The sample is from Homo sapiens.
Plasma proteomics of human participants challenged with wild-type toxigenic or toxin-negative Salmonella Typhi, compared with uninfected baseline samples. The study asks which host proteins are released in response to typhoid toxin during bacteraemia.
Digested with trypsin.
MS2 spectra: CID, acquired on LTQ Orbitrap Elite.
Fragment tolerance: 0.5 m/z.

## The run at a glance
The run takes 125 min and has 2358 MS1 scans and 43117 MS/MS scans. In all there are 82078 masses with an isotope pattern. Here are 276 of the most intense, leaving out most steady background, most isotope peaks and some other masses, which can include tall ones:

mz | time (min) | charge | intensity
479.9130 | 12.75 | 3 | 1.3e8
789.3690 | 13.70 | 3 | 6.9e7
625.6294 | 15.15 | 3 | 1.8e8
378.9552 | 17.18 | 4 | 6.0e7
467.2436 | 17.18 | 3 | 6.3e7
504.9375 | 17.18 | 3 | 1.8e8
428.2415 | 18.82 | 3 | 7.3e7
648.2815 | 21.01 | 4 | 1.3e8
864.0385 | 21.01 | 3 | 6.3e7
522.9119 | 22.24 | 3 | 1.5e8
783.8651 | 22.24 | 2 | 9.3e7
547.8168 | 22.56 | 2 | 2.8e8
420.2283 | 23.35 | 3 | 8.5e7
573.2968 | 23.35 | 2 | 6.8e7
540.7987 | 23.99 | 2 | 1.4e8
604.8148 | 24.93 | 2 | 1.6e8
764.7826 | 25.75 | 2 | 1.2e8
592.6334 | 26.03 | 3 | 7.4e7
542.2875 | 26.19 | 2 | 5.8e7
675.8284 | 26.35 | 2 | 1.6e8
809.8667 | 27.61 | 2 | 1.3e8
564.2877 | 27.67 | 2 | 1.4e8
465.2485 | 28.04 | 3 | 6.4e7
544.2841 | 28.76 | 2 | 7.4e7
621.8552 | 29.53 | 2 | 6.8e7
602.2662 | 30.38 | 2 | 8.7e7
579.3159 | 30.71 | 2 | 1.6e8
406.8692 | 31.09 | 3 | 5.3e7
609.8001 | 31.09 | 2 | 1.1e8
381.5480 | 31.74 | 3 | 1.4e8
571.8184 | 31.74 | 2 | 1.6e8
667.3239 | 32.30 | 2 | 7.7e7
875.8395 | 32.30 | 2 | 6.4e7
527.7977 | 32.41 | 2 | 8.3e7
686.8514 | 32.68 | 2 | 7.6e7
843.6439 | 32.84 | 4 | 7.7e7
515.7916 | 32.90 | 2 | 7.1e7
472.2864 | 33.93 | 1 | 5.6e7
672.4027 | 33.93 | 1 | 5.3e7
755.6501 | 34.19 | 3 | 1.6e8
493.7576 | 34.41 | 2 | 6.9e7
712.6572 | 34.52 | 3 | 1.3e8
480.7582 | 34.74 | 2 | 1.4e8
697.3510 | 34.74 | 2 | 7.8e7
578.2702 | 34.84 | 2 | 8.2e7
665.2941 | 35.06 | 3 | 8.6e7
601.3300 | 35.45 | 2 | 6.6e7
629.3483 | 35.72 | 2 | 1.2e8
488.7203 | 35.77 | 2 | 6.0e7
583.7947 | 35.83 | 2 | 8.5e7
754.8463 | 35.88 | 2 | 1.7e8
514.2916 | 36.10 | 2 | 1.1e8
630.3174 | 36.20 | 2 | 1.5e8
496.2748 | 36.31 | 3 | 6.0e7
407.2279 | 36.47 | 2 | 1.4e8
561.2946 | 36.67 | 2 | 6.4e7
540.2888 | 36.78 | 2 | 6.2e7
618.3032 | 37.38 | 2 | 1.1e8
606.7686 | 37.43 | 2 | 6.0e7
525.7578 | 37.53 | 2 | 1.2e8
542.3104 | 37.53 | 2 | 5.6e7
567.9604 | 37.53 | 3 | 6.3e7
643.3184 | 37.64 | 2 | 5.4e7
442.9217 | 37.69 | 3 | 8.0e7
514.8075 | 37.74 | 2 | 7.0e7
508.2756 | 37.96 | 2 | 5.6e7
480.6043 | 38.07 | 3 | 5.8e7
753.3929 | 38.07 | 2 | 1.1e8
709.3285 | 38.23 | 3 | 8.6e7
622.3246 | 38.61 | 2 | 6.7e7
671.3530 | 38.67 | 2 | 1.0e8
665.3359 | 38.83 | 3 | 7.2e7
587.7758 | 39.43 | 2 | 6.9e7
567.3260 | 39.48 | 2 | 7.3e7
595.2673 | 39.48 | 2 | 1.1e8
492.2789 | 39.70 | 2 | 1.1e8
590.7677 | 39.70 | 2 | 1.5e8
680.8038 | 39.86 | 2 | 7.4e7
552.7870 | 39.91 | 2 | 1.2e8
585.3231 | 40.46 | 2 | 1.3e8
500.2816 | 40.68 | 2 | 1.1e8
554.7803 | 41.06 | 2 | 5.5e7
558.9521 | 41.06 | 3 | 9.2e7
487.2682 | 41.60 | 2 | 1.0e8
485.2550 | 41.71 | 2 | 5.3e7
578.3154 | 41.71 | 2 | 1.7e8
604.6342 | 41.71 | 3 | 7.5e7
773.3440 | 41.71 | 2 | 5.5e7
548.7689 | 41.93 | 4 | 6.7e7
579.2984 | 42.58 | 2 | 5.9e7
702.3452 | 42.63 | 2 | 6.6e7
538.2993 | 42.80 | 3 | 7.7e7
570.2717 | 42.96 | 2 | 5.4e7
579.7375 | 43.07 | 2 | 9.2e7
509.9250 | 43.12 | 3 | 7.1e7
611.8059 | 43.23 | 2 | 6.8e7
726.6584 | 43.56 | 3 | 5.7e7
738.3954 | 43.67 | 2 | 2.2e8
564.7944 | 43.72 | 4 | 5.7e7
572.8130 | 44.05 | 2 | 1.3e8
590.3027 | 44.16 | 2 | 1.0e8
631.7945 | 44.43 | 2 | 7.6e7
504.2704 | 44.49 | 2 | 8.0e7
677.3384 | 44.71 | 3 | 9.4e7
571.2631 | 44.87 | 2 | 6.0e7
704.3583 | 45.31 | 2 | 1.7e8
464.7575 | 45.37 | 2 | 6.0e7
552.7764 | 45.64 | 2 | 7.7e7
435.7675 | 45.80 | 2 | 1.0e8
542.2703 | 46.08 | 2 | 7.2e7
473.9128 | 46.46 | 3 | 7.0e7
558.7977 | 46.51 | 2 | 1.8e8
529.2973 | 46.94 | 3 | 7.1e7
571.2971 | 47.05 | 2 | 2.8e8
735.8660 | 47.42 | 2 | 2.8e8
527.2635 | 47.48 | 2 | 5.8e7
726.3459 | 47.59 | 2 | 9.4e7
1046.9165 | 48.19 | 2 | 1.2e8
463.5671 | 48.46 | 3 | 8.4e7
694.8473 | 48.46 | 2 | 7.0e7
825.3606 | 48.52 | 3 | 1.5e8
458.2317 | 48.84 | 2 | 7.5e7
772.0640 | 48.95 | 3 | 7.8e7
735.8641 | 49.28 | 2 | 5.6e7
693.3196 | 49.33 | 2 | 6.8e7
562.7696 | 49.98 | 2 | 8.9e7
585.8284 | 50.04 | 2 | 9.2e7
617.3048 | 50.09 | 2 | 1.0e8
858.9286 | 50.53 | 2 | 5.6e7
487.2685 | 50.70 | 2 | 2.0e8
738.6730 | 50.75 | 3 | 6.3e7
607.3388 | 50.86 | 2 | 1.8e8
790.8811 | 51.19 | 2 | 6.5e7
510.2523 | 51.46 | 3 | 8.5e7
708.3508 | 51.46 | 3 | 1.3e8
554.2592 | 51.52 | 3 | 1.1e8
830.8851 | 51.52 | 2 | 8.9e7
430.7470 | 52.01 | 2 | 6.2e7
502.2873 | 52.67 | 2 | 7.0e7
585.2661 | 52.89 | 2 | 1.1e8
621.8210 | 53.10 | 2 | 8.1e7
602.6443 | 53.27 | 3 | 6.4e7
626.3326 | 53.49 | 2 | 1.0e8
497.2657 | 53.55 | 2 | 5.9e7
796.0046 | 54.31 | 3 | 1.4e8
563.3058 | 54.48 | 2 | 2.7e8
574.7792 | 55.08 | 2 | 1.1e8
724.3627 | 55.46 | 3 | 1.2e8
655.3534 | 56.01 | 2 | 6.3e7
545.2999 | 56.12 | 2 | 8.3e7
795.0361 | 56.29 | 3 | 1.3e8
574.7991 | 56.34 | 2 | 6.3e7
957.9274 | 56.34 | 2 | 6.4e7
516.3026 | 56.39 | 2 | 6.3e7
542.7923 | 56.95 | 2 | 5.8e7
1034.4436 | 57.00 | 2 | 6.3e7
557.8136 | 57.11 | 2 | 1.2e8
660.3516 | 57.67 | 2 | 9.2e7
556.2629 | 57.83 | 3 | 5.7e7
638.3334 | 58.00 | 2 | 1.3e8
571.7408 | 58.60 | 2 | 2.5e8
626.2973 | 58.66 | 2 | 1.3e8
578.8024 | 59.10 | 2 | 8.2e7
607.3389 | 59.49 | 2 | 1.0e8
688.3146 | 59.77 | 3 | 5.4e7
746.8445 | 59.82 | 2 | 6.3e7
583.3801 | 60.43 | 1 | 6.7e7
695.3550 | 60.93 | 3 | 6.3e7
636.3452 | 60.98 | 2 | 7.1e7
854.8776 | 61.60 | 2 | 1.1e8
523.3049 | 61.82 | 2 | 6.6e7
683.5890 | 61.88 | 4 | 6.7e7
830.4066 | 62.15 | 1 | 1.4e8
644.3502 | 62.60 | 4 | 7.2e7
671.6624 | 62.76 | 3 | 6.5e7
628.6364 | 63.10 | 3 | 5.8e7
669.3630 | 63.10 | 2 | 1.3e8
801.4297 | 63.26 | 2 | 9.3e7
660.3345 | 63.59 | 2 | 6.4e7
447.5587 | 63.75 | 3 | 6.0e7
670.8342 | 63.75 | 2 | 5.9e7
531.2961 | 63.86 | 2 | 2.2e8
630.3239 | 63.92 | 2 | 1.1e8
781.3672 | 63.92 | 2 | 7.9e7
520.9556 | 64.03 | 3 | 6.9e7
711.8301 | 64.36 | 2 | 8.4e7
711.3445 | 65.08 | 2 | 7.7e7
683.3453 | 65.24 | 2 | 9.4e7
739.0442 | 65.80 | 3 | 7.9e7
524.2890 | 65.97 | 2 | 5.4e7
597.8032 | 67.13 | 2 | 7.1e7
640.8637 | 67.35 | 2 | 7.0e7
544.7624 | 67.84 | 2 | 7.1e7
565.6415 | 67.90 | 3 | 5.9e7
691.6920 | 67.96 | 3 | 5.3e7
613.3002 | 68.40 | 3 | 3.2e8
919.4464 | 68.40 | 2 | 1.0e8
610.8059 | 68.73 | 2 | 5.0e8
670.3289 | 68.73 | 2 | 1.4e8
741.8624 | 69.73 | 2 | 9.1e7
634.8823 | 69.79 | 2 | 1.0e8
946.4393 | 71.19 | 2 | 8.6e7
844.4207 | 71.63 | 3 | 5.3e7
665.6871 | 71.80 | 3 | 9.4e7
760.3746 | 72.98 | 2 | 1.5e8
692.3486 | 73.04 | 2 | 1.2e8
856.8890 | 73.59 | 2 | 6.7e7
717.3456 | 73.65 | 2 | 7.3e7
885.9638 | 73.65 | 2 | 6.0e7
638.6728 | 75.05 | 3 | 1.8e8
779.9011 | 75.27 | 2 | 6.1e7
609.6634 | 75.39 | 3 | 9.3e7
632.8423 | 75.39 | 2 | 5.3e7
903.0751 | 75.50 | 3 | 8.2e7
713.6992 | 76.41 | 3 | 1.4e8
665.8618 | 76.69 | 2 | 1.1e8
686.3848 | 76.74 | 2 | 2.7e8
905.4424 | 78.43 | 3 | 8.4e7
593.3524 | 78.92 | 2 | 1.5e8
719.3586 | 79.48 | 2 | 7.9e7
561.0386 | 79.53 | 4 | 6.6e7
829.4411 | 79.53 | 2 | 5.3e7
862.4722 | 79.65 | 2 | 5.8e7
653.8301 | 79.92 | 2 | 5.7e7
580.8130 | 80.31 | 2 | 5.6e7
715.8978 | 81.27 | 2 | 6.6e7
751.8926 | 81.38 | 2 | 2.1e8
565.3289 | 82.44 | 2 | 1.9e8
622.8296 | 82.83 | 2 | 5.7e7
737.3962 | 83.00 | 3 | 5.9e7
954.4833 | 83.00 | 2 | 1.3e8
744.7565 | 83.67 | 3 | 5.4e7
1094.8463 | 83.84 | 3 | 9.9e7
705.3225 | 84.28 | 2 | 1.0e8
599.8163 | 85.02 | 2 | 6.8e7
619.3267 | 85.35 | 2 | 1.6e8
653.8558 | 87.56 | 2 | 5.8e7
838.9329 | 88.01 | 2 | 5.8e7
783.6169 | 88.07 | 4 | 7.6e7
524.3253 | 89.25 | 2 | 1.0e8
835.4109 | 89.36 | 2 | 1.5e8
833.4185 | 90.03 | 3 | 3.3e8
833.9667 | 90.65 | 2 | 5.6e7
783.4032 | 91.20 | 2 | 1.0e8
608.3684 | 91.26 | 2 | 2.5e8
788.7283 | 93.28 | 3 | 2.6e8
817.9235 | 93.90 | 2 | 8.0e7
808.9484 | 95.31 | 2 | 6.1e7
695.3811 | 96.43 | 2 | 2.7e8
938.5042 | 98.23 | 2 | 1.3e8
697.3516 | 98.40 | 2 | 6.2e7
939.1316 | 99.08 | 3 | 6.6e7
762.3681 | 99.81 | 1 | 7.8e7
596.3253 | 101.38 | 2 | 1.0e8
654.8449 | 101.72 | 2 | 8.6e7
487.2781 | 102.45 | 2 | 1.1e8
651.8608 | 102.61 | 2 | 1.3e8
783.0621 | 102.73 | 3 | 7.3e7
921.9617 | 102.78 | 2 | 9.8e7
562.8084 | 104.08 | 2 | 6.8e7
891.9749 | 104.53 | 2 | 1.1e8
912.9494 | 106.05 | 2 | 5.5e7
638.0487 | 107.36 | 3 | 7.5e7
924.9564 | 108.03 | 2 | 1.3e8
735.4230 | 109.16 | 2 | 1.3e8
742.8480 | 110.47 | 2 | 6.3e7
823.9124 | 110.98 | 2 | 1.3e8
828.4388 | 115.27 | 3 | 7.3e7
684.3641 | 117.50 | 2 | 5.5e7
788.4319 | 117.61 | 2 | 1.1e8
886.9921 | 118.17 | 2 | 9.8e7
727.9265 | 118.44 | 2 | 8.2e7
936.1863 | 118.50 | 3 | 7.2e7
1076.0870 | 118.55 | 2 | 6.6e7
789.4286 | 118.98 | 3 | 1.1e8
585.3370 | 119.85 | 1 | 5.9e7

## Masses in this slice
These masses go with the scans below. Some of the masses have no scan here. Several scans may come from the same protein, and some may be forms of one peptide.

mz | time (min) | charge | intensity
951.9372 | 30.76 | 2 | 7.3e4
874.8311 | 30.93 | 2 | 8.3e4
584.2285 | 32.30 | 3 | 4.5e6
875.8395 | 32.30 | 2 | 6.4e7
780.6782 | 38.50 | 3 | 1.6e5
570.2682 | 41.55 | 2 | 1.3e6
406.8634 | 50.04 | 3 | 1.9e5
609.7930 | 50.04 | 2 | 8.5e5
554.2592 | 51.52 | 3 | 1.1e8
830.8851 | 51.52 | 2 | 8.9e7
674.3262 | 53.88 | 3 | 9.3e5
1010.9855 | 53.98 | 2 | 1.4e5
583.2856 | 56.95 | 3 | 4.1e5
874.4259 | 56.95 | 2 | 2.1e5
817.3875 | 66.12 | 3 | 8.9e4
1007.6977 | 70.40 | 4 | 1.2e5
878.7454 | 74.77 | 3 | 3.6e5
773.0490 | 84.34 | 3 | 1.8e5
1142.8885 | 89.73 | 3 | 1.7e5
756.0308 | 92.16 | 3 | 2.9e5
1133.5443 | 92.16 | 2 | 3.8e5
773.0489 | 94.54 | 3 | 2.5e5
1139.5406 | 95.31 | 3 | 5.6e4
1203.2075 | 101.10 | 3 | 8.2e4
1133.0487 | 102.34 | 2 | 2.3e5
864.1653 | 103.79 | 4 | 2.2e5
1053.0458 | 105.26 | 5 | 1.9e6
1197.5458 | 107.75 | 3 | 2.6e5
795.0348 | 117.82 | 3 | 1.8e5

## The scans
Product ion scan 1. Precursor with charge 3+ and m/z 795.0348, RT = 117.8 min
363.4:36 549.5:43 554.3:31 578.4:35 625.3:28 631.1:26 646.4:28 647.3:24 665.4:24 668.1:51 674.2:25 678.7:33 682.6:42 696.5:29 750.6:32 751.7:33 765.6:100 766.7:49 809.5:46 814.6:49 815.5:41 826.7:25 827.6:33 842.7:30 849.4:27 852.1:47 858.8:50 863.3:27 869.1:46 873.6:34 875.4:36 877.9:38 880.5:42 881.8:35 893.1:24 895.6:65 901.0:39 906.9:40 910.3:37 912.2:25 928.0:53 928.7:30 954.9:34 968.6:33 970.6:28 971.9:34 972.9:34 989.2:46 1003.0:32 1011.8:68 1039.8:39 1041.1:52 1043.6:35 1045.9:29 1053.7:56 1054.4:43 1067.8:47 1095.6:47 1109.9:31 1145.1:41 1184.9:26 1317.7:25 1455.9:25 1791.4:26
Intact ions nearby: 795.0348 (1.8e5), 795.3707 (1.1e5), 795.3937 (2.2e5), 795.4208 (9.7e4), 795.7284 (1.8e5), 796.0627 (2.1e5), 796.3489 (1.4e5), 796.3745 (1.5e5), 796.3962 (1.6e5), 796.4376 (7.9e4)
Ranked matches:
- NYYIAAEEISWDYSEFVQR (0.99)
Protein: Coagulation factor V (F5, P12259)
Labelled peaks: 765.6 [y6], 1053.7 [y17^2], 1041.1 [b17^2], 766.7 [y6 iso1], 1067.8 [b9], 549.5 [y4], 1043.6 [y8], 971.9 [y16^2], 678.7 [y5], 554.3 [b4], 928.7 [y7], 696.5 [b6], 625.3 [b5], 1455.9 [b12]

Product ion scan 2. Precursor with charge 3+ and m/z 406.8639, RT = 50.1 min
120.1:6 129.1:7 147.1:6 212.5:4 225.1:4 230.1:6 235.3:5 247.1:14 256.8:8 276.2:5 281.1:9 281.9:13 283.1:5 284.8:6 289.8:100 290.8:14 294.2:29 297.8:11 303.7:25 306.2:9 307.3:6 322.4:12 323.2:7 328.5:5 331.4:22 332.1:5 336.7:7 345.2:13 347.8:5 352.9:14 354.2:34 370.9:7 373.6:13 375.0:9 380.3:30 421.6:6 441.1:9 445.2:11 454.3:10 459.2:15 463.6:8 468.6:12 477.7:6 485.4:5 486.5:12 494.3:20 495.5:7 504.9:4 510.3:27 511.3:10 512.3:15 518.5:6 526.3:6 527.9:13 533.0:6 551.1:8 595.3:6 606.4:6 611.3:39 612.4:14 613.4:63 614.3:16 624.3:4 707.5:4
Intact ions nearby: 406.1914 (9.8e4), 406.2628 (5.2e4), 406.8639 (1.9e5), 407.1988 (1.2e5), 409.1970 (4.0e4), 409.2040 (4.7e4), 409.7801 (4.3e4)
Ranked matches:
- TKNDFTW[Dioxidation]FK (0.90)
Protein: Complement factor H (CFH, P08603)
Labelled peaks: 613.4 [y4], 354.2 [b6^2], 294.2 [y2], 303.7 [b5^2], 494.3 [y3-H2O], 614.3 [y4 iso1], 459.2 [b4], 512.3 [y3], 527.9 [b8-H2O^2], 454.3 [b7-H2O^2], 463.6 [b7^2], 147.1 [y1], 606.4 [b5], 120.1 [imm F], 276.2 [y2-H2O], 707.5 [b6]

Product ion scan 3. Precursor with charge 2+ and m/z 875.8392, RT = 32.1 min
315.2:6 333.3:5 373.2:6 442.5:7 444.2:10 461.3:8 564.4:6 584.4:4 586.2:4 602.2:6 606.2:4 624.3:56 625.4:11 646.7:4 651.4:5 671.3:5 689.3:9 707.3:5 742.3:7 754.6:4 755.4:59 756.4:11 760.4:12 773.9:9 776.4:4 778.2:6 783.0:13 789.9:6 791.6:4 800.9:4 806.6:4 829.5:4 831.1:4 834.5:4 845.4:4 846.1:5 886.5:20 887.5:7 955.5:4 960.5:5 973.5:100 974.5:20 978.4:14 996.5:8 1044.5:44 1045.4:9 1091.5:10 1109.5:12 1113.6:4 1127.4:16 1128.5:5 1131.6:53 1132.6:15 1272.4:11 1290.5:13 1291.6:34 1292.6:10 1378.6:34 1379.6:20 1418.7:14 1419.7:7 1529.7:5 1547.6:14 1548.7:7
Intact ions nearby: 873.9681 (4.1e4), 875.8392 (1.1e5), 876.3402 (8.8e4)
Ranked matches:
- ADGESC[Carbamidomethyl]SASMMYQEGK (0.99)
Protein: Antithrombin-III (SERPINC1, P01008)
Labelled peaks: 973.5 [y8], 755.4 [y6], 624.3 [y5], 1131.6 [y10], 1044.5 [y9], 1378.6 [y12], 1291.6 [y11], 974.5 [y8 iso1], 1379.6 [y12 iso1], 886.5 [y7], 1127.4 [b11], 1132.6 [y10 iso1], 978.4 [b10-H2O], 1418.7 [b13], 1547.6 [b14], 783.0 [y14^2], 1290.5 [b12], 760.4 [b8-H2O], 1109.5 [b11-H2O], 1272.4 [b12-H2O], 625.4 [y5 iso1], 756.4 [y6 iso1], 444.2 [y4-NH3], 1292.6 [y11 iso1], 689.3 [b7-H2O], 1045.4 [y9 iso1], 773.9 [y14-H2O^2], 996.5 [b10], 461.3 [y4], 887.5 [y7 iso1], 1548.7 [b14 iso1], 1419.7 [b13 iso1], 315.2 [y3-H2O], 778.2 [b8], 373.2 [b4], 602.2 [b6-H2O], 333.3 [y3], 707.3 [b7], 1128.5 [b11 iso1], 1529.7 [b14-H2O], 955.5 [y8-H2O], 1113.6 [y10-H2O], 754.6 [y13^2]

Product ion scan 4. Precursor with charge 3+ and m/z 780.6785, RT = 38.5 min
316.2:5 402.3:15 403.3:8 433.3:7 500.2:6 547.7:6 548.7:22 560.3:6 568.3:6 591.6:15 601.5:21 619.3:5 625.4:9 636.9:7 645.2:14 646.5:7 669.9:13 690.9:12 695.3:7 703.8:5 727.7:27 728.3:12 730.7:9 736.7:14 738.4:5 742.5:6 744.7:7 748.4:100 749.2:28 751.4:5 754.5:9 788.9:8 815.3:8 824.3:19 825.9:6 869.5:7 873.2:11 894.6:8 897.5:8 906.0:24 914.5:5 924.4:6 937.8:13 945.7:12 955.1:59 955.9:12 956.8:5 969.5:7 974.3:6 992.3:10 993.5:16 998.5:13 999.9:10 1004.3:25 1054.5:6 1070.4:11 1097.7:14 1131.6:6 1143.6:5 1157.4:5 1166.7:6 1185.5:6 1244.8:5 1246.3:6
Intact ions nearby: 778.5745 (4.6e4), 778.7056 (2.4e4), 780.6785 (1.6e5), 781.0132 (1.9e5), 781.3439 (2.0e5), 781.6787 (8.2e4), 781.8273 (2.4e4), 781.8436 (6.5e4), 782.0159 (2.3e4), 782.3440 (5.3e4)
Ranked matches:
- FSVVYAKC[Carbamidomethyl]DSSPDS[Phospho]AEDVRK (0.80)
- FSVVYAKC[Carbamidomethyl]DSS[Phospho]PDSAEDVRK (0.10)
Protein: Alpha-2-HS-glycoprotein (AHSG, P02765)
Labelled peaks, assuming the first: 748.4 [precursor-H3PO4^3], 1004.3 [y17^2 or y18-H3PO4^2], 548.7 [y9^2], 402.3 [y3], 1097.7 [b19^2], 998.5 [y9-H3PO4], 669.9 [y17^3], 873.2 [y15^2], 1070.4 [b9], 433.3 [b4], 646.5 [y5], 1157.4 [b10], 316.2 [b3-H2O]

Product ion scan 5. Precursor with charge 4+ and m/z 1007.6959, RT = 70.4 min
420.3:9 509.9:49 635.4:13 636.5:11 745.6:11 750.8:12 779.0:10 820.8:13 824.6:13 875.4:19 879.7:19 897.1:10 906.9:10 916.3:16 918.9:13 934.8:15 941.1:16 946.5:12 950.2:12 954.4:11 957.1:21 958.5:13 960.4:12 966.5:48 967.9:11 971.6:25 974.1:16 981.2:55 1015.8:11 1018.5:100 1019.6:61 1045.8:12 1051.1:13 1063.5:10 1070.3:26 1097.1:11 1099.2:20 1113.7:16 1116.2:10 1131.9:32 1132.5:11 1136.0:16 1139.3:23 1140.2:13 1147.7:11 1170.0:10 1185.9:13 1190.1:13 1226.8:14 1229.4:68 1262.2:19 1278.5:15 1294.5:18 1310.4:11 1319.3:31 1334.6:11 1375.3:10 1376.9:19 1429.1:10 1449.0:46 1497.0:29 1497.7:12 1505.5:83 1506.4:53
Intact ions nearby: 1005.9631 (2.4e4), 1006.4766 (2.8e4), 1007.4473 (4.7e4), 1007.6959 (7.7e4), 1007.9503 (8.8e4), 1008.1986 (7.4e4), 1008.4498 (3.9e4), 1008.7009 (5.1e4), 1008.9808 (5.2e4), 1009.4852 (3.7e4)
Ranked matches:
- GDAVC[Carbamidomethyl]TESGWRPLPSC[Carbamidomethyl]EEKSC[Carbamidomethyl]DN[Deamidated]PYIPNGDYSPLR (0.65)
- GDAVC[Carbamidomethyl]TESGWRPLPSC[Carbamidomethyl]EEKSC[Carbamidomethyl]DNPYIPN[Deamidated]GDYSPLR (0.15)
Protein: Complement factor H (CFH, P08603), if the peptide is right
Labelled peaks, assuming the first: 1018.5 [y9], 1505.5 [b26^2], 1229.4 [y31^3], 1019.6 [y9 iso1], 509.9 [y9^2], 966.5 [b25^3], 1449.0 [b25^2], 1131.9 [b30^3], 1319.3 [b23^2], 1070.3 [y27^3], 1099.2 [y28^3], 1294.5 [y11], 635.4 [y5], 1063.5 [y18^2 or b10]

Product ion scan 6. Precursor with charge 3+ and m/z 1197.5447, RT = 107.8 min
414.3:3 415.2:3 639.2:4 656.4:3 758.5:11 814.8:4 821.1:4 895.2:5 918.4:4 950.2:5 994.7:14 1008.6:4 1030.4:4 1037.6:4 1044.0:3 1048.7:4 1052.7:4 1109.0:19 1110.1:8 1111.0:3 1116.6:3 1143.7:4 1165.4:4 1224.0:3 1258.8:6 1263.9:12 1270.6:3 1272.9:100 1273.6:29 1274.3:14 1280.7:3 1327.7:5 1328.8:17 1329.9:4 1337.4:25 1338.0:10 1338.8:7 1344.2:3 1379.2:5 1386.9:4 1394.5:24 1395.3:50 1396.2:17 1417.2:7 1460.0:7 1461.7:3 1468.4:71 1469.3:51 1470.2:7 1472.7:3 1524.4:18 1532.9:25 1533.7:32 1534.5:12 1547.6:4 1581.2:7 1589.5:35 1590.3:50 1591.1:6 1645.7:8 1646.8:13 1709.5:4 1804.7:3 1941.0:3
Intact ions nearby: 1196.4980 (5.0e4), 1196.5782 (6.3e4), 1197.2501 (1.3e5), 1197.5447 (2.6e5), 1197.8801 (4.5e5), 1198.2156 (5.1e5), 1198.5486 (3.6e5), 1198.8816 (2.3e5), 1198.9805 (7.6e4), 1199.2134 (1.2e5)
Ranked matches:
- WNILEFDEPTENDAQC[Carbamidomethyl]LTRPYYSDVDIMR (0.99)
Protein: Coagulation factor V (F5, P12259)
Labelled peaks: 1272.9 [y21^2], 1468.4 [y24^2], 1589.5 [y26^2], 1337.4 [y22^2], 1532.9 [y25^2], 1394.5 [y23^2], 1109.0 [y18^2], 994.7 [y16^2], 1263.9 [y21-H2O^2], 758.5 [y12^2], 1645.7 [y27^2], 1258.8 [y10], 895.2 [y14^2], 1143.7 [y9-H2O], 1030.4 [b8-NH3], 918.4 [b7], 814.8 [y13^2], 1224.0 [y20^2], 656.4 [b5], 1116.6 [a9], 414.3 [b3]

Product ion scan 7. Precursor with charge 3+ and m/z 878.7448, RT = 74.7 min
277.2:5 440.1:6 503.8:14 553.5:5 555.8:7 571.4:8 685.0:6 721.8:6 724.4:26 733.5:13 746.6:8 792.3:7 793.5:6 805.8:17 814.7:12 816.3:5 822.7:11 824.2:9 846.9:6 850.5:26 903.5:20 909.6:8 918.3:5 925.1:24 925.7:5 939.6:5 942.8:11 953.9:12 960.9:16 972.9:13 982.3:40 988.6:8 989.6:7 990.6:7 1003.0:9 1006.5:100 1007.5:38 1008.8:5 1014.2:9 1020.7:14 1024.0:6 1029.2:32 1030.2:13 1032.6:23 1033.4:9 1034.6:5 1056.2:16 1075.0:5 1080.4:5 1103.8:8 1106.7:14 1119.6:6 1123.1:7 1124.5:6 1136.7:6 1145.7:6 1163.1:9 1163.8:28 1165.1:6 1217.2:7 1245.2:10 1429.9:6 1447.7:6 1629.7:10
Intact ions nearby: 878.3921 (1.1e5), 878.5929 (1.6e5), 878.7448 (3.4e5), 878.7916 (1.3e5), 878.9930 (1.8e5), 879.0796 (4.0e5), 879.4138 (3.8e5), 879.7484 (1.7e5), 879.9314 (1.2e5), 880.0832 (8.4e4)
Ranked matches:
- NTEILTGSW[Dioxidation]SDQTYPEGTQAIYK (0.40)
Protein: Complement factor H (CFH, P08603), if the peptide is right
Labelled peaks: 1006.5 [y9], 982.3 [y17^2], 1007.5 [y9 iso1], 724.4 [b13-H2O^2], 1032.6 [y18^2], 805.8 [b14-H2O^2], 503.8 [y9^2], 1106.7 [b20^2], 733.5 [b13^2], 972.9 [y17-H2O^2], 814.7 [b14^2], 1163.1 [b21^2], 988.6 [y9-H2O], 909.6 [y8], 571.4 [b5], 989.6 [y9-H2O iso1], 1136.7 [y20-H2O^2], 1145.7 [y20^2], 1447.7 [b13-H2O], 440.1 [b4-H2O], 816.3 [b8]

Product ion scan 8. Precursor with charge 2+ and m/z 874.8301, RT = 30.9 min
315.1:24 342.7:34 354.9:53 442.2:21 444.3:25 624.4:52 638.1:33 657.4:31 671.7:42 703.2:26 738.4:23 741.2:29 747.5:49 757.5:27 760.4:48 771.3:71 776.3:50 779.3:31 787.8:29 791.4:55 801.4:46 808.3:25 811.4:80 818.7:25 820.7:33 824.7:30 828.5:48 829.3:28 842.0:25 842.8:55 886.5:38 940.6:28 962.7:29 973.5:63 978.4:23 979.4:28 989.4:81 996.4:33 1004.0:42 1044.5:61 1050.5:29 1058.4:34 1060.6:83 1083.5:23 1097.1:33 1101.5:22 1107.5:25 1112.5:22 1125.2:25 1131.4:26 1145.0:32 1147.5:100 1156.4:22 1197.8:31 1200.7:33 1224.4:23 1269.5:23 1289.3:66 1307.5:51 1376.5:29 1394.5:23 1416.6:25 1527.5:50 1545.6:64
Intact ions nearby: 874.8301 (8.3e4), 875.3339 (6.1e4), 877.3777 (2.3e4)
Ranked matches:
- AD[Dehydrated]GESC[Carbamidomethyl]SASMM[Oxidation]YQEGK (0.60)
- ADGES[Dehydrated]C[Carbamidomethyl]SASMM[Oxidation]YQEGK (0.15)
- ADGE[Dehydrated]SC[Carbamidomethyl]SASMM[Oxidation]YQEGK (0.10)
Protein: Antithrombin-III (SERPINC1, P01008)
Labelled peaks, assuming the first: 1147.5 [y10], 1060.6 [y9], 989.4 [y8], 771.3 [y6], 1545.6 [b14], 624.4 [y5], 1307.5 [y11], 1527.5 [b14-H2O], 760.4 [b8], 1376.5 [y12-H2O], 444.3 [y4-NH3], 1107.5 [b11-H2O], 1416.6 [b13], 978.4 [b10], 1394.5 [y12], 442.2 [b5]

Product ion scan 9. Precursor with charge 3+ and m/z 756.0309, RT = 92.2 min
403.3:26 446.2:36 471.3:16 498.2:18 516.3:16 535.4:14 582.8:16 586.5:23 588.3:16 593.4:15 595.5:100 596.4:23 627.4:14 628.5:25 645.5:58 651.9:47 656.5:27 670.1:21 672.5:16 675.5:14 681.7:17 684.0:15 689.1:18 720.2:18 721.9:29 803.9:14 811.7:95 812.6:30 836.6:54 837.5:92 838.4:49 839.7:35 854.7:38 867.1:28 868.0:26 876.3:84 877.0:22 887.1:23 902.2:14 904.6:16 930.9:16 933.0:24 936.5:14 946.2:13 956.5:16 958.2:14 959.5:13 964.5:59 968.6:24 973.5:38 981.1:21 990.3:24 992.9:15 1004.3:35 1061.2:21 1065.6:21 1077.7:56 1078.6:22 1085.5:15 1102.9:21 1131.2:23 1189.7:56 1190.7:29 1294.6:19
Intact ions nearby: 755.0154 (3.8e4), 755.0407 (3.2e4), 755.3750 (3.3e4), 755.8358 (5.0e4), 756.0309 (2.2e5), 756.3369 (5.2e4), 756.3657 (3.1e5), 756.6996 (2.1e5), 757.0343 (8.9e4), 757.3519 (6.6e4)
Ranked matches:
- SSIDIEN[Deamidated]GFISESQYTYALK (0.85)
Protein: Complement factor H (CFH, P08603)
Labelled peaks: 595.5 [y5 or y10^2], 811.7 [y14^2], 876.3 [y15^2], 964.5 [b9], 645.5 [b6], 1189.7 [y10], 1077.7 [b10], 836.6 [b15^2], 651.9 [y11^2], 973.5 [y8], 1004.3 [b18^2], 1190.7 [y10 iso1], 403.3 [b4], 990.3 [y17^2], 968.6 [b17^2], 887.1 [b16^2], 1078.6 [b10 iso1], 582.8 [b11^2], 516.3 [b5], 627.4 [b6-H2O], 936.5 [a9], 959.5 [b17-H2O^2]

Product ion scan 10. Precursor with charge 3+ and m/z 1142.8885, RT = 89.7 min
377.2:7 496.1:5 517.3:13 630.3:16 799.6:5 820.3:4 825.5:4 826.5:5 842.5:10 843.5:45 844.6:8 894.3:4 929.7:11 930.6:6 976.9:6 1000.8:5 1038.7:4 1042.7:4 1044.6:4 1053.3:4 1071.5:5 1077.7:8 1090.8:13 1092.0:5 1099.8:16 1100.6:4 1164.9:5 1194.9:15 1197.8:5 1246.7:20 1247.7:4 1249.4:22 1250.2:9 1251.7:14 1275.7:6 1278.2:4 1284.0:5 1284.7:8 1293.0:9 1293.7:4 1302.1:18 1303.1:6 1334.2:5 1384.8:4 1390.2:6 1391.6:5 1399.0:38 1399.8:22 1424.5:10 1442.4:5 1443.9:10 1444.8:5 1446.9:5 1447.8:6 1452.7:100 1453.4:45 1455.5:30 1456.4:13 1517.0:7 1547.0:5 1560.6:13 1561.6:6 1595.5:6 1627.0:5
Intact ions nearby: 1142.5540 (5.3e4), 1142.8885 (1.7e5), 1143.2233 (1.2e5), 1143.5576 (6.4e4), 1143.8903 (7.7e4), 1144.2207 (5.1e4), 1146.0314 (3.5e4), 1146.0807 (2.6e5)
Ranked matches:
- FSC[Carbamidomethyl]KPGFTIVGPN[Deamidated]SVQC[Carbamidomethyl]YHFGLSPDLPIC[Carbamidomethyl]K (0.55)
- FSC[Carbamidomethyl]KPGFTIVGPNSVQ[Deamidated]C[Carbamidomethyl]YHFGLSPDLPIC[Carbamidomethyl]K (0.25)
Protein: Complement factor H (CFH, P08603), if the peptide is right
Labelled peaks, assuming the first: 1452.7 [y26^2], 1399.0 [b25^2], 1455.5 [b26^2], 1249.4 [b22^2], 1246.7 [y11], 1302.1 [y23^2], 630.3 [y5], 1099.8 [y10], 1194.9 [b11 or y21^2], 1251.7 [y22^2], 1560.6 [b28^2], 1090.8 [b19^2], 517.3 [y4], 929.7 [y8], 1443.9 [y26-H2O^2], 842.5 [y7], 377.2 [b3-H2O], 1517.0 [y27^2], 930.6 [y8 iso1], 1390.2 [b25-H2O^2], 1164.9 [b20^2], 1547.0 [y13], 1247.7 [y11 iso1], 1042.7 [y9], 825.5 [y7-NH3], 1038.7 [b9]

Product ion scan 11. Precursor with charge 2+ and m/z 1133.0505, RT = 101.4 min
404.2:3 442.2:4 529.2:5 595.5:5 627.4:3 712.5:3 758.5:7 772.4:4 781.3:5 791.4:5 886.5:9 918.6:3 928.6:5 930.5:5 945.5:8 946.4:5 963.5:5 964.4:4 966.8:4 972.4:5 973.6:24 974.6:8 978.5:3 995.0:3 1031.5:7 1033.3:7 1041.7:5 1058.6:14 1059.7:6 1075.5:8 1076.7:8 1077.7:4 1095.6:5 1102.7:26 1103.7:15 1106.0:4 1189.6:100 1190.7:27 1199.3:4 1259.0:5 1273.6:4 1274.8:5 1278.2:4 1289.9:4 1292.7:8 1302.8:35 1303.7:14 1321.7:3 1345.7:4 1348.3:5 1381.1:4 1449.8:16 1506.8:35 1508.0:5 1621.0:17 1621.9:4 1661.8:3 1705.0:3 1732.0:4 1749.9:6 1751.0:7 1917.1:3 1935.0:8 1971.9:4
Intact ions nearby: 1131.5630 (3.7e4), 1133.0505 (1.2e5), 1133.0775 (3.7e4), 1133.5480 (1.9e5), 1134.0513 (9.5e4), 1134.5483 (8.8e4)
Ranked matches:
- SSIDIENGFISESQYTYALK (0.99)
Protein: Complement factor H (CFH, P08603)
Labelled peaks: 1189.6 [y10], 1302.8 [y11], 1506.8 [y13], 1190.7 [y10 iso1], 1102.7 [y9], 973.6 [y8], 1621.0 [y14], 1449.8 [y12], 1103.7 [y9 iso1], 1303.7 [y11 iso1], 1058.6 [b10-H2O], 886.5 [y7], 1292.7 [b12], 1076.7 [b10], 1935.0 [b17], 945.5 [b9-H2O], 974.6 [y8 iso1], 758.5 [y6], 1751.0 [y15 iso1], 1749.9 [y15], 1508.0 [y13 iso1], 1274.8 [b12-H2O], 963.5 [b9], 1077.7 [b10 iso1], 1621.9 [y14 iso1], 1732.0 [y15-H2O], 964.4 [b9 iso1], 1917.1 [b17-H2O], 627.4 [b6-H2O]

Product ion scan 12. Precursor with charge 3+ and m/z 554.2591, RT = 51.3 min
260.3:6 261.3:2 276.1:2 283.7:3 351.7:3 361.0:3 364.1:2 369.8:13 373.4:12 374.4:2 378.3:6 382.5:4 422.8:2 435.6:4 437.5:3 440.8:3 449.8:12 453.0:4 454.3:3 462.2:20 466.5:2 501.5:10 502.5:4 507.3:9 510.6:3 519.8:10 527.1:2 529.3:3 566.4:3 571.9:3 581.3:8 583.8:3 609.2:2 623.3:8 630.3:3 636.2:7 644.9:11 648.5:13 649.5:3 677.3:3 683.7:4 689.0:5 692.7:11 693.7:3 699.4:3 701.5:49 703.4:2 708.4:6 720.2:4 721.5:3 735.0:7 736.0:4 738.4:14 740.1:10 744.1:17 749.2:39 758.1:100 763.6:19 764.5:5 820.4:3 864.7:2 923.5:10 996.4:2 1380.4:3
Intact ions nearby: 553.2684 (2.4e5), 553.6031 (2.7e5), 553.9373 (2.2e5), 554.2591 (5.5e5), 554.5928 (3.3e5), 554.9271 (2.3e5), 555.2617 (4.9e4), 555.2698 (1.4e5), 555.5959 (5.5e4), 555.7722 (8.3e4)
Ranked matches:
- EHAVEGDC[Carbamidomethyl]DFQLLK (0.99)
Protein: Alpha-2-HS-glycoprotein (AHSG, P02765)
Labelled peaks: 758.1 [b13^2], 701.5 [b12^2], 749.2 [b13-H2O^2], 462.2 [y7^2], 763.6 [y6], 738.4 [b7], 369.8 [b7^2], 648.5 [y5], 373.4 [y3], 449.8 [b8^2], 644.9 [b11^2], 692.7 [b12-H2O^2 or b12-NH3^2], 501.5 [y4], 519.8 [y8^2], 923.5 [y7], 507.3 [b9^2], 623.3 [b6], 260.3 [y2], 764.5 [y6 iso1], 502.5 [y4 iso1], 566.4 [b5], 283.7 [b5^2], 649.5 [y5 iso1], 374.4 [y3 iso1]

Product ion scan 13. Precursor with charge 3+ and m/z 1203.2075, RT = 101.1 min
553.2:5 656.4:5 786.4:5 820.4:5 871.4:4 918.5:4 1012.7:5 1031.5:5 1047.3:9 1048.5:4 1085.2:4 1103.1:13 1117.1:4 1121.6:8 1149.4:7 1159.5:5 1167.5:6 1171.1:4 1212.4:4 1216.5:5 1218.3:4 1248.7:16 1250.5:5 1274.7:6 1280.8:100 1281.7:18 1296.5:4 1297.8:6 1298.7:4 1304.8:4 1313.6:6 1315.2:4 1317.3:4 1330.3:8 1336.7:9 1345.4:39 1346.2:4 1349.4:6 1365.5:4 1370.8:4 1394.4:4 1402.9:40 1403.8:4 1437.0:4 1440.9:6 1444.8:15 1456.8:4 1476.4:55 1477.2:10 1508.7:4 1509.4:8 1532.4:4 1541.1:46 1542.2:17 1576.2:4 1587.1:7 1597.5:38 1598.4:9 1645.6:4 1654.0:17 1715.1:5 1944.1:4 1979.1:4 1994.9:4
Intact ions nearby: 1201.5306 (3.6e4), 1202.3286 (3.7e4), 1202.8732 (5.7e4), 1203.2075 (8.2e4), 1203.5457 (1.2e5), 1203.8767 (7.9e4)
Ranked matches:
- WNILEFDEPTEN[Deamidated]DAQC[Carbamidomethyl]LTRPYYSDVDIM[Oxidation]R (0.30)
- WNILEFDEPTENDAQ[Deamidated]C[Carbamidomethyl]LTRPYYSDVDIM[Oxidation]R (0.25)
- WNILEFDEPTENDAQC[Carbamidomethyl]LTRPYYSDVDIM[Oxidation]R selected as M+1 (0.10)
- WN[Deamidated]ILEFDEPTENDAQC[Carbamidomethyl]LTRPYYSDVDIM[Oxidation]R (0.05)
Protein: Coagulation factor V (F5, P12259), if the peptide is right
Labelled peaks, assuming the first: 1280.8 [y21^2], 1476.4 [y24^2], 1541.1 [y25^2], 1402.9 [y23^2], 1345.4 [y22^2], 1597.5 [y26^2], 1654.0 [y27^2], 1103.1 [y27^3], 1336.7 [y22-H2O^2], 1047.3 [b8], 1297.8 [b21^2], 1167.5 [b19^2], 1274.7 [y10], 786.4 [b6-NH3], 656.4 [b5], 1159.5 [y9-H2O], 918.5 [b7], 1048.5 [b8 iso1]

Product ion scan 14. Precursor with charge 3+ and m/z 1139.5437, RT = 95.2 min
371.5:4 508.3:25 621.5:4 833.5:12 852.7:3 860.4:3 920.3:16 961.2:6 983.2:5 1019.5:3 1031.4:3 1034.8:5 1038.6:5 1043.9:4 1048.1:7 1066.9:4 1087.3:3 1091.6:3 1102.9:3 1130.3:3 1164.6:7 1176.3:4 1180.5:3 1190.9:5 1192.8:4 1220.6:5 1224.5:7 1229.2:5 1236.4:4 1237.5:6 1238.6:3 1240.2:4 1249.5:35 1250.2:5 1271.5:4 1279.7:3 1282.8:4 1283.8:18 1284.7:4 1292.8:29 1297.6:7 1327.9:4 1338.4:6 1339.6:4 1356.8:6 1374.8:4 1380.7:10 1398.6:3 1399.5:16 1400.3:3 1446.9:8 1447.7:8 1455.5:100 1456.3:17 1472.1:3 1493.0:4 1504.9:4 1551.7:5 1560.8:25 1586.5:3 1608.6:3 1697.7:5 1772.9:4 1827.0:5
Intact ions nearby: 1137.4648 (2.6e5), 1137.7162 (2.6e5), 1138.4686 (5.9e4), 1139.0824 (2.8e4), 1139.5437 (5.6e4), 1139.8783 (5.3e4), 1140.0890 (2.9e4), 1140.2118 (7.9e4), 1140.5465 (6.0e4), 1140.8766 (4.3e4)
Ranked matches:
- FSC[Carbamidomethyl]KPGFTIVGPNSVQC[Carbamidomethyl]YHFGLSPDLPIC[Trioxidation]K (0.35)
Protein: Complement factor H (CFH, P08603), if the peptide is right
Labelled peaks: 1455.5 [b26^2], 1249.5 [b22^2], 1292.8 [b23^2], 508.3 [y4], 1283.8 [b23-H2O^2], 920.3 [y8], 1399.5 [y25^2], 833.5 [y7], 1447.7 [y26^2], 1356.8 [y12-H2O], 1038.6 [b9], 1220.6 [y11-NH3], 1697.7 [y14], 1374.8 [y12], 621.5 [y5], 1192.8 [b21^2], 1398.6 [b25^2], 860.4 [b16^2]

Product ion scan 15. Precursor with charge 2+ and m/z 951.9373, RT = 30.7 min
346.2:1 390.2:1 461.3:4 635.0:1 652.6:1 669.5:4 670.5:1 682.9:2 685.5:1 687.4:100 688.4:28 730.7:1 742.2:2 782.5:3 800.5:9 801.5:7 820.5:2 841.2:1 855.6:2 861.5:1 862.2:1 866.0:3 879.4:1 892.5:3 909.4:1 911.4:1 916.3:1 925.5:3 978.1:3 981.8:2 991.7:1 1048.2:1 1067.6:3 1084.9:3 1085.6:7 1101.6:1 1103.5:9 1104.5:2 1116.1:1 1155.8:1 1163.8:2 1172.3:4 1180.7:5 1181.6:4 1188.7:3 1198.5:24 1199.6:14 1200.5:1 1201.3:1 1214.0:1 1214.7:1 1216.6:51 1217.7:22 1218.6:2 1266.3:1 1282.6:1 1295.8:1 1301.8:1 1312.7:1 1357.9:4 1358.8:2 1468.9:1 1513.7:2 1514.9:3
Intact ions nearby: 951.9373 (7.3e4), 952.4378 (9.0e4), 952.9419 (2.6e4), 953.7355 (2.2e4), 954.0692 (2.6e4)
Ranked matches:
- ATEDEGSEQK[Formyl]IPEATNR (0.85)
Protein: Antithrombin-III (SERPINC1, P01008)
Labelled peaks: 687.4 [y6], 1216.6 [b11], 688.4 [y6 iso1], 1198.5 [b11-H2O], 1217.7 [b11 iso1], 800.5 [y7], 1103.5 [b10], 1085.6 [b10-H2O], 669.5 [y6-H2O], 1357.9 [y12], 461.3 [y4], 1188.7 [a11], 1067.6 [y9-NH3], 782.5 [y7-H2O], 866.0 [y15^2], 1104.5 [b10 iso1], 1513.7 [b14], 1358.8 [y12 iso1], 670.5 [y6-H2O iso1], 390.2 [y3]

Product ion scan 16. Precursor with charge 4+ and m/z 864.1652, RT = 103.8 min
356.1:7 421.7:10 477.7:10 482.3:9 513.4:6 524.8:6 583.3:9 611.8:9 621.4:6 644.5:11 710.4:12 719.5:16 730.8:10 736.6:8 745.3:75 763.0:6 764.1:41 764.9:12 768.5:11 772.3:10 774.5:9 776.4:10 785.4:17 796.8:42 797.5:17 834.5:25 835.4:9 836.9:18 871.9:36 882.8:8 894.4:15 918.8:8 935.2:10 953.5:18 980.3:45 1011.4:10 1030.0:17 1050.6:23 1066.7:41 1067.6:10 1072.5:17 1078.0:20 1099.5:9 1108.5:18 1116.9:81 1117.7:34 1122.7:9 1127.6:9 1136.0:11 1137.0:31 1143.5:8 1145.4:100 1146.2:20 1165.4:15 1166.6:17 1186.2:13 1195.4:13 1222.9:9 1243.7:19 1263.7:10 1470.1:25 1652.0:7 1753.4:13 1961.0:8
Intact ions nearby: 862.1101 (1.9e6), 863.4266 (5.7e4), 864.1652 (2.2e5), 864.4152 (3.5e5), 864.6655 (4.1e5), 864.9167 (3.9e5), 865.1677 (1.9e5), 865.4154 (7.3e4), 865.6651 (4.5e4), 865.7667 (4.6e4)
Ranked matches:
- [Formyl]-FSC[Carbamidomethyl]KPGFTIVGPNSVQC[Carbamidomethyl]YHFGLSPDLPIC[Carbamidomethyl]K (0.30)
Protein: Complement factor H (CFH, P08603), if the peptide is right
Labelled peaks: 1145.4 [y20^2], 1116.9 [y19^2], 745.3 [y6], 980.3 [b26^3], 796.8 [y21^3], 1066.7 [b9], 764.1 [y20^3], 871.9 [b23^3], 834.5 [b7-H2O or y22^3], 953.5 [b8], 1165.4 [b10], 1011.4 [y17^2 or y27^3], 477.7 [b8^2], 1067.6 [b9 iso1], 1222.9 [b11], 583.3 [b10^2], 1099.5 [y10], 611.8 [b11^2], 524.8 [b9-H2O^2]

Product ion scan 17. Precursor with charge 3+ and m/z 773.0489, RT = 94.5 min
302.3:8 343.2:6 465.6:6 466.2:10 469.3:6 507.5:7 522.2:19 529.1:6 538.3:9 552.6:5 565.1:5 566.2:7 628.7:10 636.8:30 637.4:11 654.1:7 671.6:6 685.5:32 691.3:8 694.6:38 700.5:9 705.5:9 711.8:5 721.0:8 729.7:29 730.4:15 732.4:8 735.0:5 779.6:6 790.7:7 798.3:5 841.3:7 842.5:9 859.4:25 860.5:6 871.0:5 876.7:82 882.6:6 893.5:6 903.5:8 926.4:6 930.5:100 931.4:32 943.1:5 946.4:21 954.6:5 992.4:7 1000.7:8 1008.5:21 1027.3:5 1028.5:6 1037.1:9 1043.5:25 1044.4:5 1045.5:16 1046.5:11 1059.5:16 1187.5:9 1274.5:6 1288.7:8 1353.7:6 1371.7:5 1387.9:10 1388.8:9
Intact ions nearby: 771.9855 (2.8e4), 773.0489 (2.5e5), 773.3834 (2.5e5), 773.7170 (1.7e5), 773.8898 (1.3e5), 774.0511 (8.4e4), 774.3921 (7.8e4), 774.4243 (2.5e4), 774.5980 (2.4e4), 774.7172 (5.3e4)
Ranked matches:
- SITC[Trioxidation]IHGVWTQLPQC[Carbamidomethyl]VAIDK (0.85)
Protein: Complement factor H (CFH, P08603)
Labelled peaks: 930.5 [y8], 876.7 [y15^2], 694.6 [b12^2], 931.4 [y8 iso1], 685.5 [b12-H2O^2], 636.8 [y11^2], 729.7 [y12^2], 1043.5 [y9], 859.4 [b8], 1008.5 [y17^2], 522.2 [y9^2], 1059.5 [y18^2], 1045.5 [b9], 1046.5 [b9 iso1], 705.5 [y6], 538.3 [a5], 721.0 [y12-H2O^2], 732.4 [a7], 302.3 [b3], 841.3 [b8-H2O], 566.2 [b5], 860.5 [b8 iso1], 1274.5 [b11], 779.6 [y13^2], 1044.4 [y9 iso1]

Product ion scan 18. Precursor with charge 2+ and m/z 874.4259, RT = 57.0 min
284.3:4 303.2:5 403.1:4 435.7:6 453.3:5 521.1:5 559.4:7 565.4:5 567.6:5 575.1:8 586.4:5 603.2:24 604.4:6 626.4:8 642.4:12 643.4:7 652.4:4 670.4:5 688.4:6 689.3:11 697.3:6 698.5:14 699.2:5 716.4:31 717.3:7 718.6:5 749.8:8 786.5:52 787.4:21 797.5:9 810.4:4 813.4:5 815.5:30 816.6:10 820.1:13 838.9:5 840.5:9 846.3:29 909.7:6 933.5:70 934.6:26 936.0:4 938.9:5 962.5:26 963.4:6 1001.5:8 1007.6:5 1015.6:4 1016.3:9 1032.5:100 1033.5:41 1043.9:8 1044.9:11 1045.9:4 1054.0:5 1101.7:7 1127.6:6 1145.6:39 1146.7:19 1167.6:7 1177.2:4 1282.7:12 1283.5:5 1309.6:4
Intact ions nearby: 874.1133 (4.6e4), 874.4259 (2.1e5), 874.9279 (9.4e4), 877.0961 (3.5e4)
Ranked matches:
- SYSQHIVFPYSYTR (0.99)
Protein: Carboxypeptidase B2 (CPB2, Q96IY4)
Labelled peaks: 1032.5 [y8], 933.5 [y7], 786.5 [y6], 1033.5 [y8 iso1], 1145.6 [y9], 716.4 [b6], 815.5 [b7], 962.5 [b8], 934.6 [y7 iso1], 603.2 [b5], 787.4 [y6 iso1], 1146.7 [y9 iso1], 698.5 [b6-H2O], 1282.7 [y10], 689.3 [y5], 816.6 [b7 iso1], 797.5 [b7-H2O], 749.8 [y12^2], 717.3 [b6 iso1], 963.4 [b8 iso1], 1127.6 [y9-H2O], 688.4 [a6], 586.4 [b5-NH3], 1015.6 [y8-NH3], 1309.6 [b11]

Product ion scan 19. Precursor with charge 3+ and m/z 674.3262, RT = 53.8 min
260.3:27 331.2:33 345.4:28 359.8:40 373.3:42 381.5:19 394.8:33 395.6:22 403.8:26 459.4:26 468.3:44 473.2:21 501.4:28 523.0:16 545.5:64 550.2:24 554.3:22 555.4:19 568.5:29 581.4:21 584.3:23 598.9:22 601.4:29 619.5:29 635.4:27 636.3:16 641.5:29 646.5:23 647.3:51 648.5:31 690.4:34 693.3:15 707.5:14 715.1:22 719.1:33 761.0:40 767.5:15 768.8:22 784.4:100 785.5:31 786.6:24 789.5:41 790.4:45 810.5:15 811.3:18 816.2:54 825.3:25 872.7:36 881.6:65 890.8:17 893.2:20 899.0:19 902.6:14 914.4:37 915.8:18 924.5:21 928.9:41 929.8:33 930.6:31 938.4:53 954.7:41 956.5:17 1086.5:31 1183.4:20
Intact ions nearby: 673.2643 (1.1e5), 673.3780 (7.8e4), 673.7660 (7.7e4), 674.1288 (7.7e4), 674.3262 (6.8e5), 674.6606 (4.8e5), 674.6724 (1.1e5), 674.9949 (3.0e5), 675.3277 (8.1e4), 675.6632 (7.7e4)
Against scan 12, the neutral mass is about 360.20 Da heavier. Shared peaks include scan 12's y2, y3 and y4. Moved by the same mass, divided by the ion's charge: scan 12's b11^2 to 825.3 (b14^2 here), b12^2 to 881.6 (b15^2 here), b13^2 to 938.4 (b16^2 here).
Ranked matches:
- QLKEHAVEGDC[Trioxidation]DFQLLK (0.80)
Protein: Alpha-2-HS-glycoprotein (AHSG, P02765), if the peptide is right
Labelled peaks: 881.6 [b15^2], 938.4 [b16^2], 468.3 [b8^2], 373.3 [y3], 761.0 [b13^2], 914.4 [y7], 1086.5 [y9], 501.4 [y4], 260.3 [y2], 403.8 [b7^2], 459.4 [b8-H2O^2], 825.3 [b14^2], 554.3 [b10^2], 890.8 [y15^2], 693.3 [y12^2], 707.5 [b6]

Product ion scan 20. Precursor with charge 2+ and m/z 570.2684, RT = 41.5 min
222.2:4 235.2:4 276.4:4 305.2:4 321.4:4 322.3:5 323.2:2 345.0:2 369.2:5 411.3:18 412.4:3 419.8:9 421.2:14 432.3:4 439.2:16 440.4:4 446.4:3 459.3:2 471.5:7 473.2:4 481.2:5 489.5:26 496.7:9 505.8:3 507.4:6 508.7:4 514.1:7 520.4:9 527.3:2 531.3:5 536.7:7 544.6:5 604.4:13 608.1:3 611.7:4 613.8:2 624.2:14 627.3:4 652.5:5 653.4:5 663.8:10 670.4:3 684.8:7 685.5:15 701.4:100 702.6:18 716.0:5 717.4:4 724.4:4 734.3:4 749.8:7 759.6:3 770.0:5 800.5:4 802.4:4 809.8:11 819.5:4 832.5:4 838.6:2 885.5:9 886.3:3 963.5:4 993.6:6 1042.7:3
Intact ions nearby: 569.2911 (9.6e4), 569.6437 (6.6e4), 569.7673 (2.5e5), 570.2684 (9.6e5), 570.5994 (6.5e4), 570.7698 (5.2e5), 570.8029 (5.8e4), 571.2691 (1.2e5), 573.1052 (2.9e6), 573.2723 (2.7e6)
Ranked matches:
- [Formyl]-WSHPPSC[Carbamidomethyl]IK (0.80)
- WS[Formyl]HPPSC[Carbamidomethyl]IK (0.05)
Protein: Complement factor H (CFH, P08603)
Labelled peaks, assuming the first: 701.4 [y6], 702.6 [y6 iso1], 411.3 [a3], 439.2 [b3], 421.2 [b3-H2O], 604.4 [y5], 419.8 [y7^2], 993.6 [b8], 507.4 [y4], 440.4 [b3 iso1], 838.6 [y7]

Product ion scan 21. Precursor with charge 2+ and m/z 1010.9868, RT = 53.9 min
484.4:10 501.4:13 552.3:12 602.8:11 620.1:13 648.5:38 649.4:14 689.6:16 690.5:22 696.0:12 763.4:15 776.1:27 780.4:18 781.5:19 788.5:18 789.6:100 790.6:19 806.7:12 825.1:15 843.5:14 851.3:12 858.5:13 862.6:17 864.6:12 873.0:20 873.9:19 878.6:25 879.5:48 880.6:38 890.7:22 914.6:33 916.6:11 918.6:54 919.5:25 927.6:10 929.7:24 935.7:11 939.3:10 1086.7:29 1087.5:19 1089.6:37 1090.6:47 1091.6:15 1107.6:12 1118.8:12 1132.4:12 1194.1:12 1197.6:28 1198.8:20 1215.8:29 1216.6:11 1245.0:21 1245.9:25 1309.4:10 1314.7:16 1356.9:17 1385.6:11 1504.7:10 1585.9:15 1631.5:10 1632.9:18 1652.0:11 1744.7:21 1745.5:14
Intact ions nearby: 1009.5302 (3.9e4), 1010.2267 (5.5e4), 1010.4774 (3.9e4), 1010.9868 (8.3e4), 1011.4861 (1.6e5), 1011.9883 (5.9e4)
Relative to scan 12, the neutral mass is about 360.20 Da heavier. The peaks in common include that scan's y4, y5 and y6.
Ranked matches:
- QLKEHAVEGDC[Trioxidation]DFQLLK (0.90)
Protein: Alpha-2-HS-glycoprotein (AHSG, P02765)
Labelled peaks: 789.6 [b7-NH3], 918.6 [b8-NH3], 1090.6 [b10-NH3], 648.5 [y5], 1089.6 [b10-H2O], 914.6 [y7], 1086.7 [y9], 1215.8 [y10], 1197.6 [y10-H2O], 919.5 [b8-NH3 iso1], 690.5 [b6-NH3], 890.7 [y15^2], 1198.8 [y10-H2O iso1], 790.6 [b7-NH3 iso1], 1087.5 [y9 iso1], 788.5 [b7-H2O], 689.6 [b6-H2O], 1314.7 [y11], 1091.6 [b10-NH3 iso1], 763.4 [y6], 649.4 [y5 iso1], 501.4 [y4], 806.7 [b7], 1107.6 [b10], 1216.6 [y10 iso1], 1385.6 [y12], 1652.0 [y14], 935.7 [b8], 484.4 [y4-NH3], 1504.7 [y13-H2O]

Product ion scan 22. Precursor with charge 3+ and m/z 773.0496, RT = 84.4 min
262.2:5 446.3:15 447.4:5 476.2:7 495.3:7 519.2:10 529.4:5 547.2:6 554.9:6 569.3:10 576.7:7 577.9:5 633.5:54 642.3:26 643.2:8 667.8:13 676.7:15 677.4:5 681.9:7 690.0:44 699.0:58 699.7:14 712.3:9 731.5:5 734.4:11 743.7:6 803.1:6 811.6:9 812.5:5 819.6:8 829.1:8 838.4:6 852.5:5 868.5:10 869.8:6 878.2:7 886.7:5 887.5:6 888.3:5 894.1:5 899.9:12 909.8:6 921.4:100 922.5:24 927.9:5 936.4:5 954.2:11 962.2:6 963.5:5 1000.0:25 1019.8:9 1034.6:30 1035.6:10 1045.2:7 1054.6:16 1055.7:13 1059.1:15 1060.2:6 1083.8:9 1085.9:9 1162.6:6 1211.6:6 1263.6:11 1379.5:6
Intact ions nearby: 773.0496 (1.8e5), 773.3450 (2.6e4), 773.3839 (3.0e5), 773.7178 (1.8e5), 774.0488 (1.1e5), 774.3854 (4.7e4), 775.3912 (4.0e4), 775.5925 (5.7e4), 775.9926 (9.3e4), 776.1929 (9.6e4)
Ranked matches:
- SITC[Carbamidomethyl]IHGVWTQLPQC[Trioxidation]VAIDK (0.85)
Protein: Complement factor H (CFH, P08603)
Labelled peaks: 921.4 [y8], 699.0 [b12^2], 633.5 [b11-H2O^2], 690.0 [b12-H2O^2], 1034.6 [y9], 642.3 [b11^2], 922.5 [y8 iso1], 1054.6 [b9], 446.3 [y4], 1059.1 [y18^2], 1055.7 [b9 iso1], 1263.6 [y11], 1035.6 [y9 iso1], 569.3 [b10-H2O^2], 868.5 [b8], 811.6 [b14^2], 1085.9 [b19^2], 1019.8 [b18-H2O^2], 712.3 [b6], 1162.6 [y10], 262.2 [y2], 447.4 [y4 iso1]

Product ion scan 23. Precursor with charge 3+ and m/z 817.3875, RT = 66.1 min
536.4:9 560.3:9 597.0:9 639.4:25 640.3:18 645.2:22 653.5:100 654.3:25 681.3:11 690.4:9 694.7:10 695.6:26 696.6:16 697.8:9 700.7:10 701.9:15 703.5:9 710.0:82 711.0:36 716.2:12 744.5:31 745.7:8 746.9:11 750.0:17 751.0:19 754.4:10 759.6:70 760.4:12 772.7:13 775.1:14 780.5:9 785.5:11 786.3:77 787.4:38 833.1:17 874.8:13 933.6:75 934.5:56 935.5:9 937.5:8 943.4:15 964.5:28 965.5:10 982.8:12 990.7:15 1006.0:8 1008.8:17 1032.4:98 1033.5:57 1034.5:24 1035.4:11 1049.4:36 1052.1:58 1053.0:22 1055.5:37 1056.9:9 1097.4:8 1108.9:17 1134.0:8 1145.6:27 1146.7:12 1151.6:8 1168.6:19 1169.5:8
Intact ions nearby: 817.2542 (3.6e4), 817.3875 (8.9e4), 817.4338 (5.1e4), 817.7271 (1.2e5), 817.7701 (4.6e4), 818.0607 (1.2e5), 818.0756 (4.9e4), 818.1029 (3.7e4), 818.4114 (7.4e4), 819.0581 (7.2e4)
Relative to scan 18, the neutral mass is about 702.30 Da heavier. Recurring here: scan 18's y6, y7, y8 and y9.
Ranked matches:
- AYISMHSYSQHIVFPYSYTR (0.99)
Protein: Carboxypeptidase B2 (CPB2, Q96IY4)
Labelled peaks: 653.5 [b11^2], 1032.4 [y8], 710.0 [b12^2], 786.3 [y6], 933.6 [y7], 759.6 [b13^2 or b19^3], 1052.1 [y17^2], 1033.5 [y8 iso1], 934.5 [y7 iso1], 787.4 [y6 iso1], 1145.6 [y9], 1168.6 [b10], 833.1 [b14^2], 1146.7 [y9 iso1], 1169.5 [b10 iso1]

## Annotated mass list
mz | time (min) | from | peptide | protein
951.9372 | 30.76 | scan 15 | ATEDEGSEQK[Formyl]IPEATNR | SERPINC1
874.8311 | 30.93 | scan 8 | AD[Dehydrated]GESC[Carbamidomethyl]SASMM[Oxidation]YQEGK (site uncertain) | SERPINC1
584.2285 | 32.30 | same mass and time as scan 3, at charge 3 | ADGESC[Carbamidomethyl]SASMMYQEGK | SERPINC1
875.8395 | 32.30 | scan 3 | ADGESC[Carbamidomethyl]SASMMYQEGK | SERPINC1
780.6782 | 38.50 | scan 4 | FSVVYAKC[Carbamidomethyl]DSSPDS[Phospho]AEDVRK (site uncertain) | AHSG
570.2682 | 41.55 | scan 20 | [Formyl]-WSHPPSC[Carbamidomethyl]IK (site uncertain) | CFH
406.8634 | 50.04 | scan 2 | TKNDFTW[Dioxidation]FK | CFH
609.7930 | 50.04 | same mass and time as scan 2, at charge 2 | TKNDFTW[Dioxidation]FK | CFH
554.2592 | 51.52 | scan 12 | EHAVEGDC[Carbamidomethyl]DFQLLK | AHSG
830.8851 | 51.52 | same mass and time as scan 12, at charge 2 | EHAVEGDC[Carbamidomethyl]DFQLLK | AHSG
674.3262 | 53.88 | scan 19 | QLKEHAVEGDC[Trioxidation]DFQLLK (uncertain) | AHSG, if the peptide is right
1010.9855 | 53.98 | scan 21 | QLKEHAVEGDC[Trioxidation]DFQLLK | AHSG
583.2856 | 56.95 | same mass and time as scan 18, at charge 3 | SYSQHIVFPYSYTR | CPB2
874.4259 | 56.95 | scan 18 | SYSQHIVFPYSYTR | CPB2
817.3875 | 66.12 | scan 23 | AYISMHSYSQHIVFPYSYTR | CPB2
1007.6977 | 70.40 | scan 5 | GDAVC[Carbamidomethyl]TESGWRPLPSC[Carbamidomethyl]EEKSC[Carbamidomethyl]DN[Deamidated]PYIPNGDYSPLR (uncertain) | CFH, if the peptide is right
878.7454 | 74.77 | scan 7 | NTEILTGSW[Dioxidation]SDQTYPEGTQAIYK (only a guess) | CFH, if the peptide is right
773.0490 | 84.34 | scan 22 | SITC[Carbamidomethyl]IHGVWTQLPQC[Trioxidation]VAIDK | CFH
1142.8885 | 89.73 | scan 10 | FSC[Carbamidomethyl]KPGFTIVGPN[Deamidated]SVQC[Carbamidomethyl]YHFGLSPDLPIC[Carbamidomethyl]K (uncertain) | CFH, if the peptide is right
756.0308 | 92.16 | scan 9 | SSIDIEN[Deamidated]GFISESQYTYALK | CFH
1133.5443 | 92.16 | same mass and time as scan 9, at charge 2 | SSIDIEN[Deamidated]GFISESQYTYALK | CFH
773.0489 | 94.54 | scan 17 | SITC[Trioxidation]IHGVWTQLPQC[Carbamidomethyl]VAIDK | CFH
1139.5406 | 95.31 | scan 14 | FSC[Carbamidomethyl]KPGFTIVGPNSVQC[Carbamidomethyl]YHFGLSPDLPIC[Trioxidation]K (only a guess) | CFH, if the peptide is right
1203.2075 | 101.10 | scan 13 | WNILEFDEPTEN[Deamidated]DAQC[Carbamidomethyl]LTRPYYSDVDIM[Oxidation]R (only a guess) | F5, if the peptide is right
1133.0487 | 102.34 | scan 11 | SSIDIENGFISESQYTYALK | CFH
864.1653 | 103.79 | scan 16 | [Formyl]-FSC[Carbamidomethyl]KPGFTIVGPNSVQC[Carbamidomethyl]YHFGLSPDLPIC[Carbamidomethyl]K (only a guess) | CFH, if the peptide is right
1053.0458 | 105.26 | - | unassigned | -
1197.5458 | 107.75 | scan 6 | WNILEFDEPTENDAQC[Carbamidomethyl]LTRPYYSDVDIMR | F5
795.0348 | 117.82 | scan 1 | NYYIAAEEISWDYSEFVQR | F5

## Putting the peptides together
- Scans 1 and 6: 2 peptides of Coagulation factor V (F5, P12259). These scans cover residues 485-513 and 1581-1599 of its 2224 residues. Scan 13 may belong here too.
- Scans 2, 9, 11, 17, 20 and 22: 4 peptides of Complement factor H (CFH, P08603). These scans cover residues 451-470, 519-527, 730-749 and 978-986 of its 1231 residues. Scans 5, 7, 10, 14 and 16 may belong here too.
- Scans 3, 8 and 15: 2 peptides of Antithrombin-III (SERPINC1, P01008). These scans cover residues 62-78 and 274-289 of its 464 residues.
- Scans 4, 12 and 21: 3 peptides of Alpha-2-HS-glycoprotein (AHSG, P02765). These scans cover residues 104-120 and 125-144 of its 367 residues. Scan 19 may belong here too.
- Scans 18 and 23: 2 peptides of Carboxypeptidase B2 (CPB2, Q96IY4). These scans cover residues 305-324 of its 423 residues.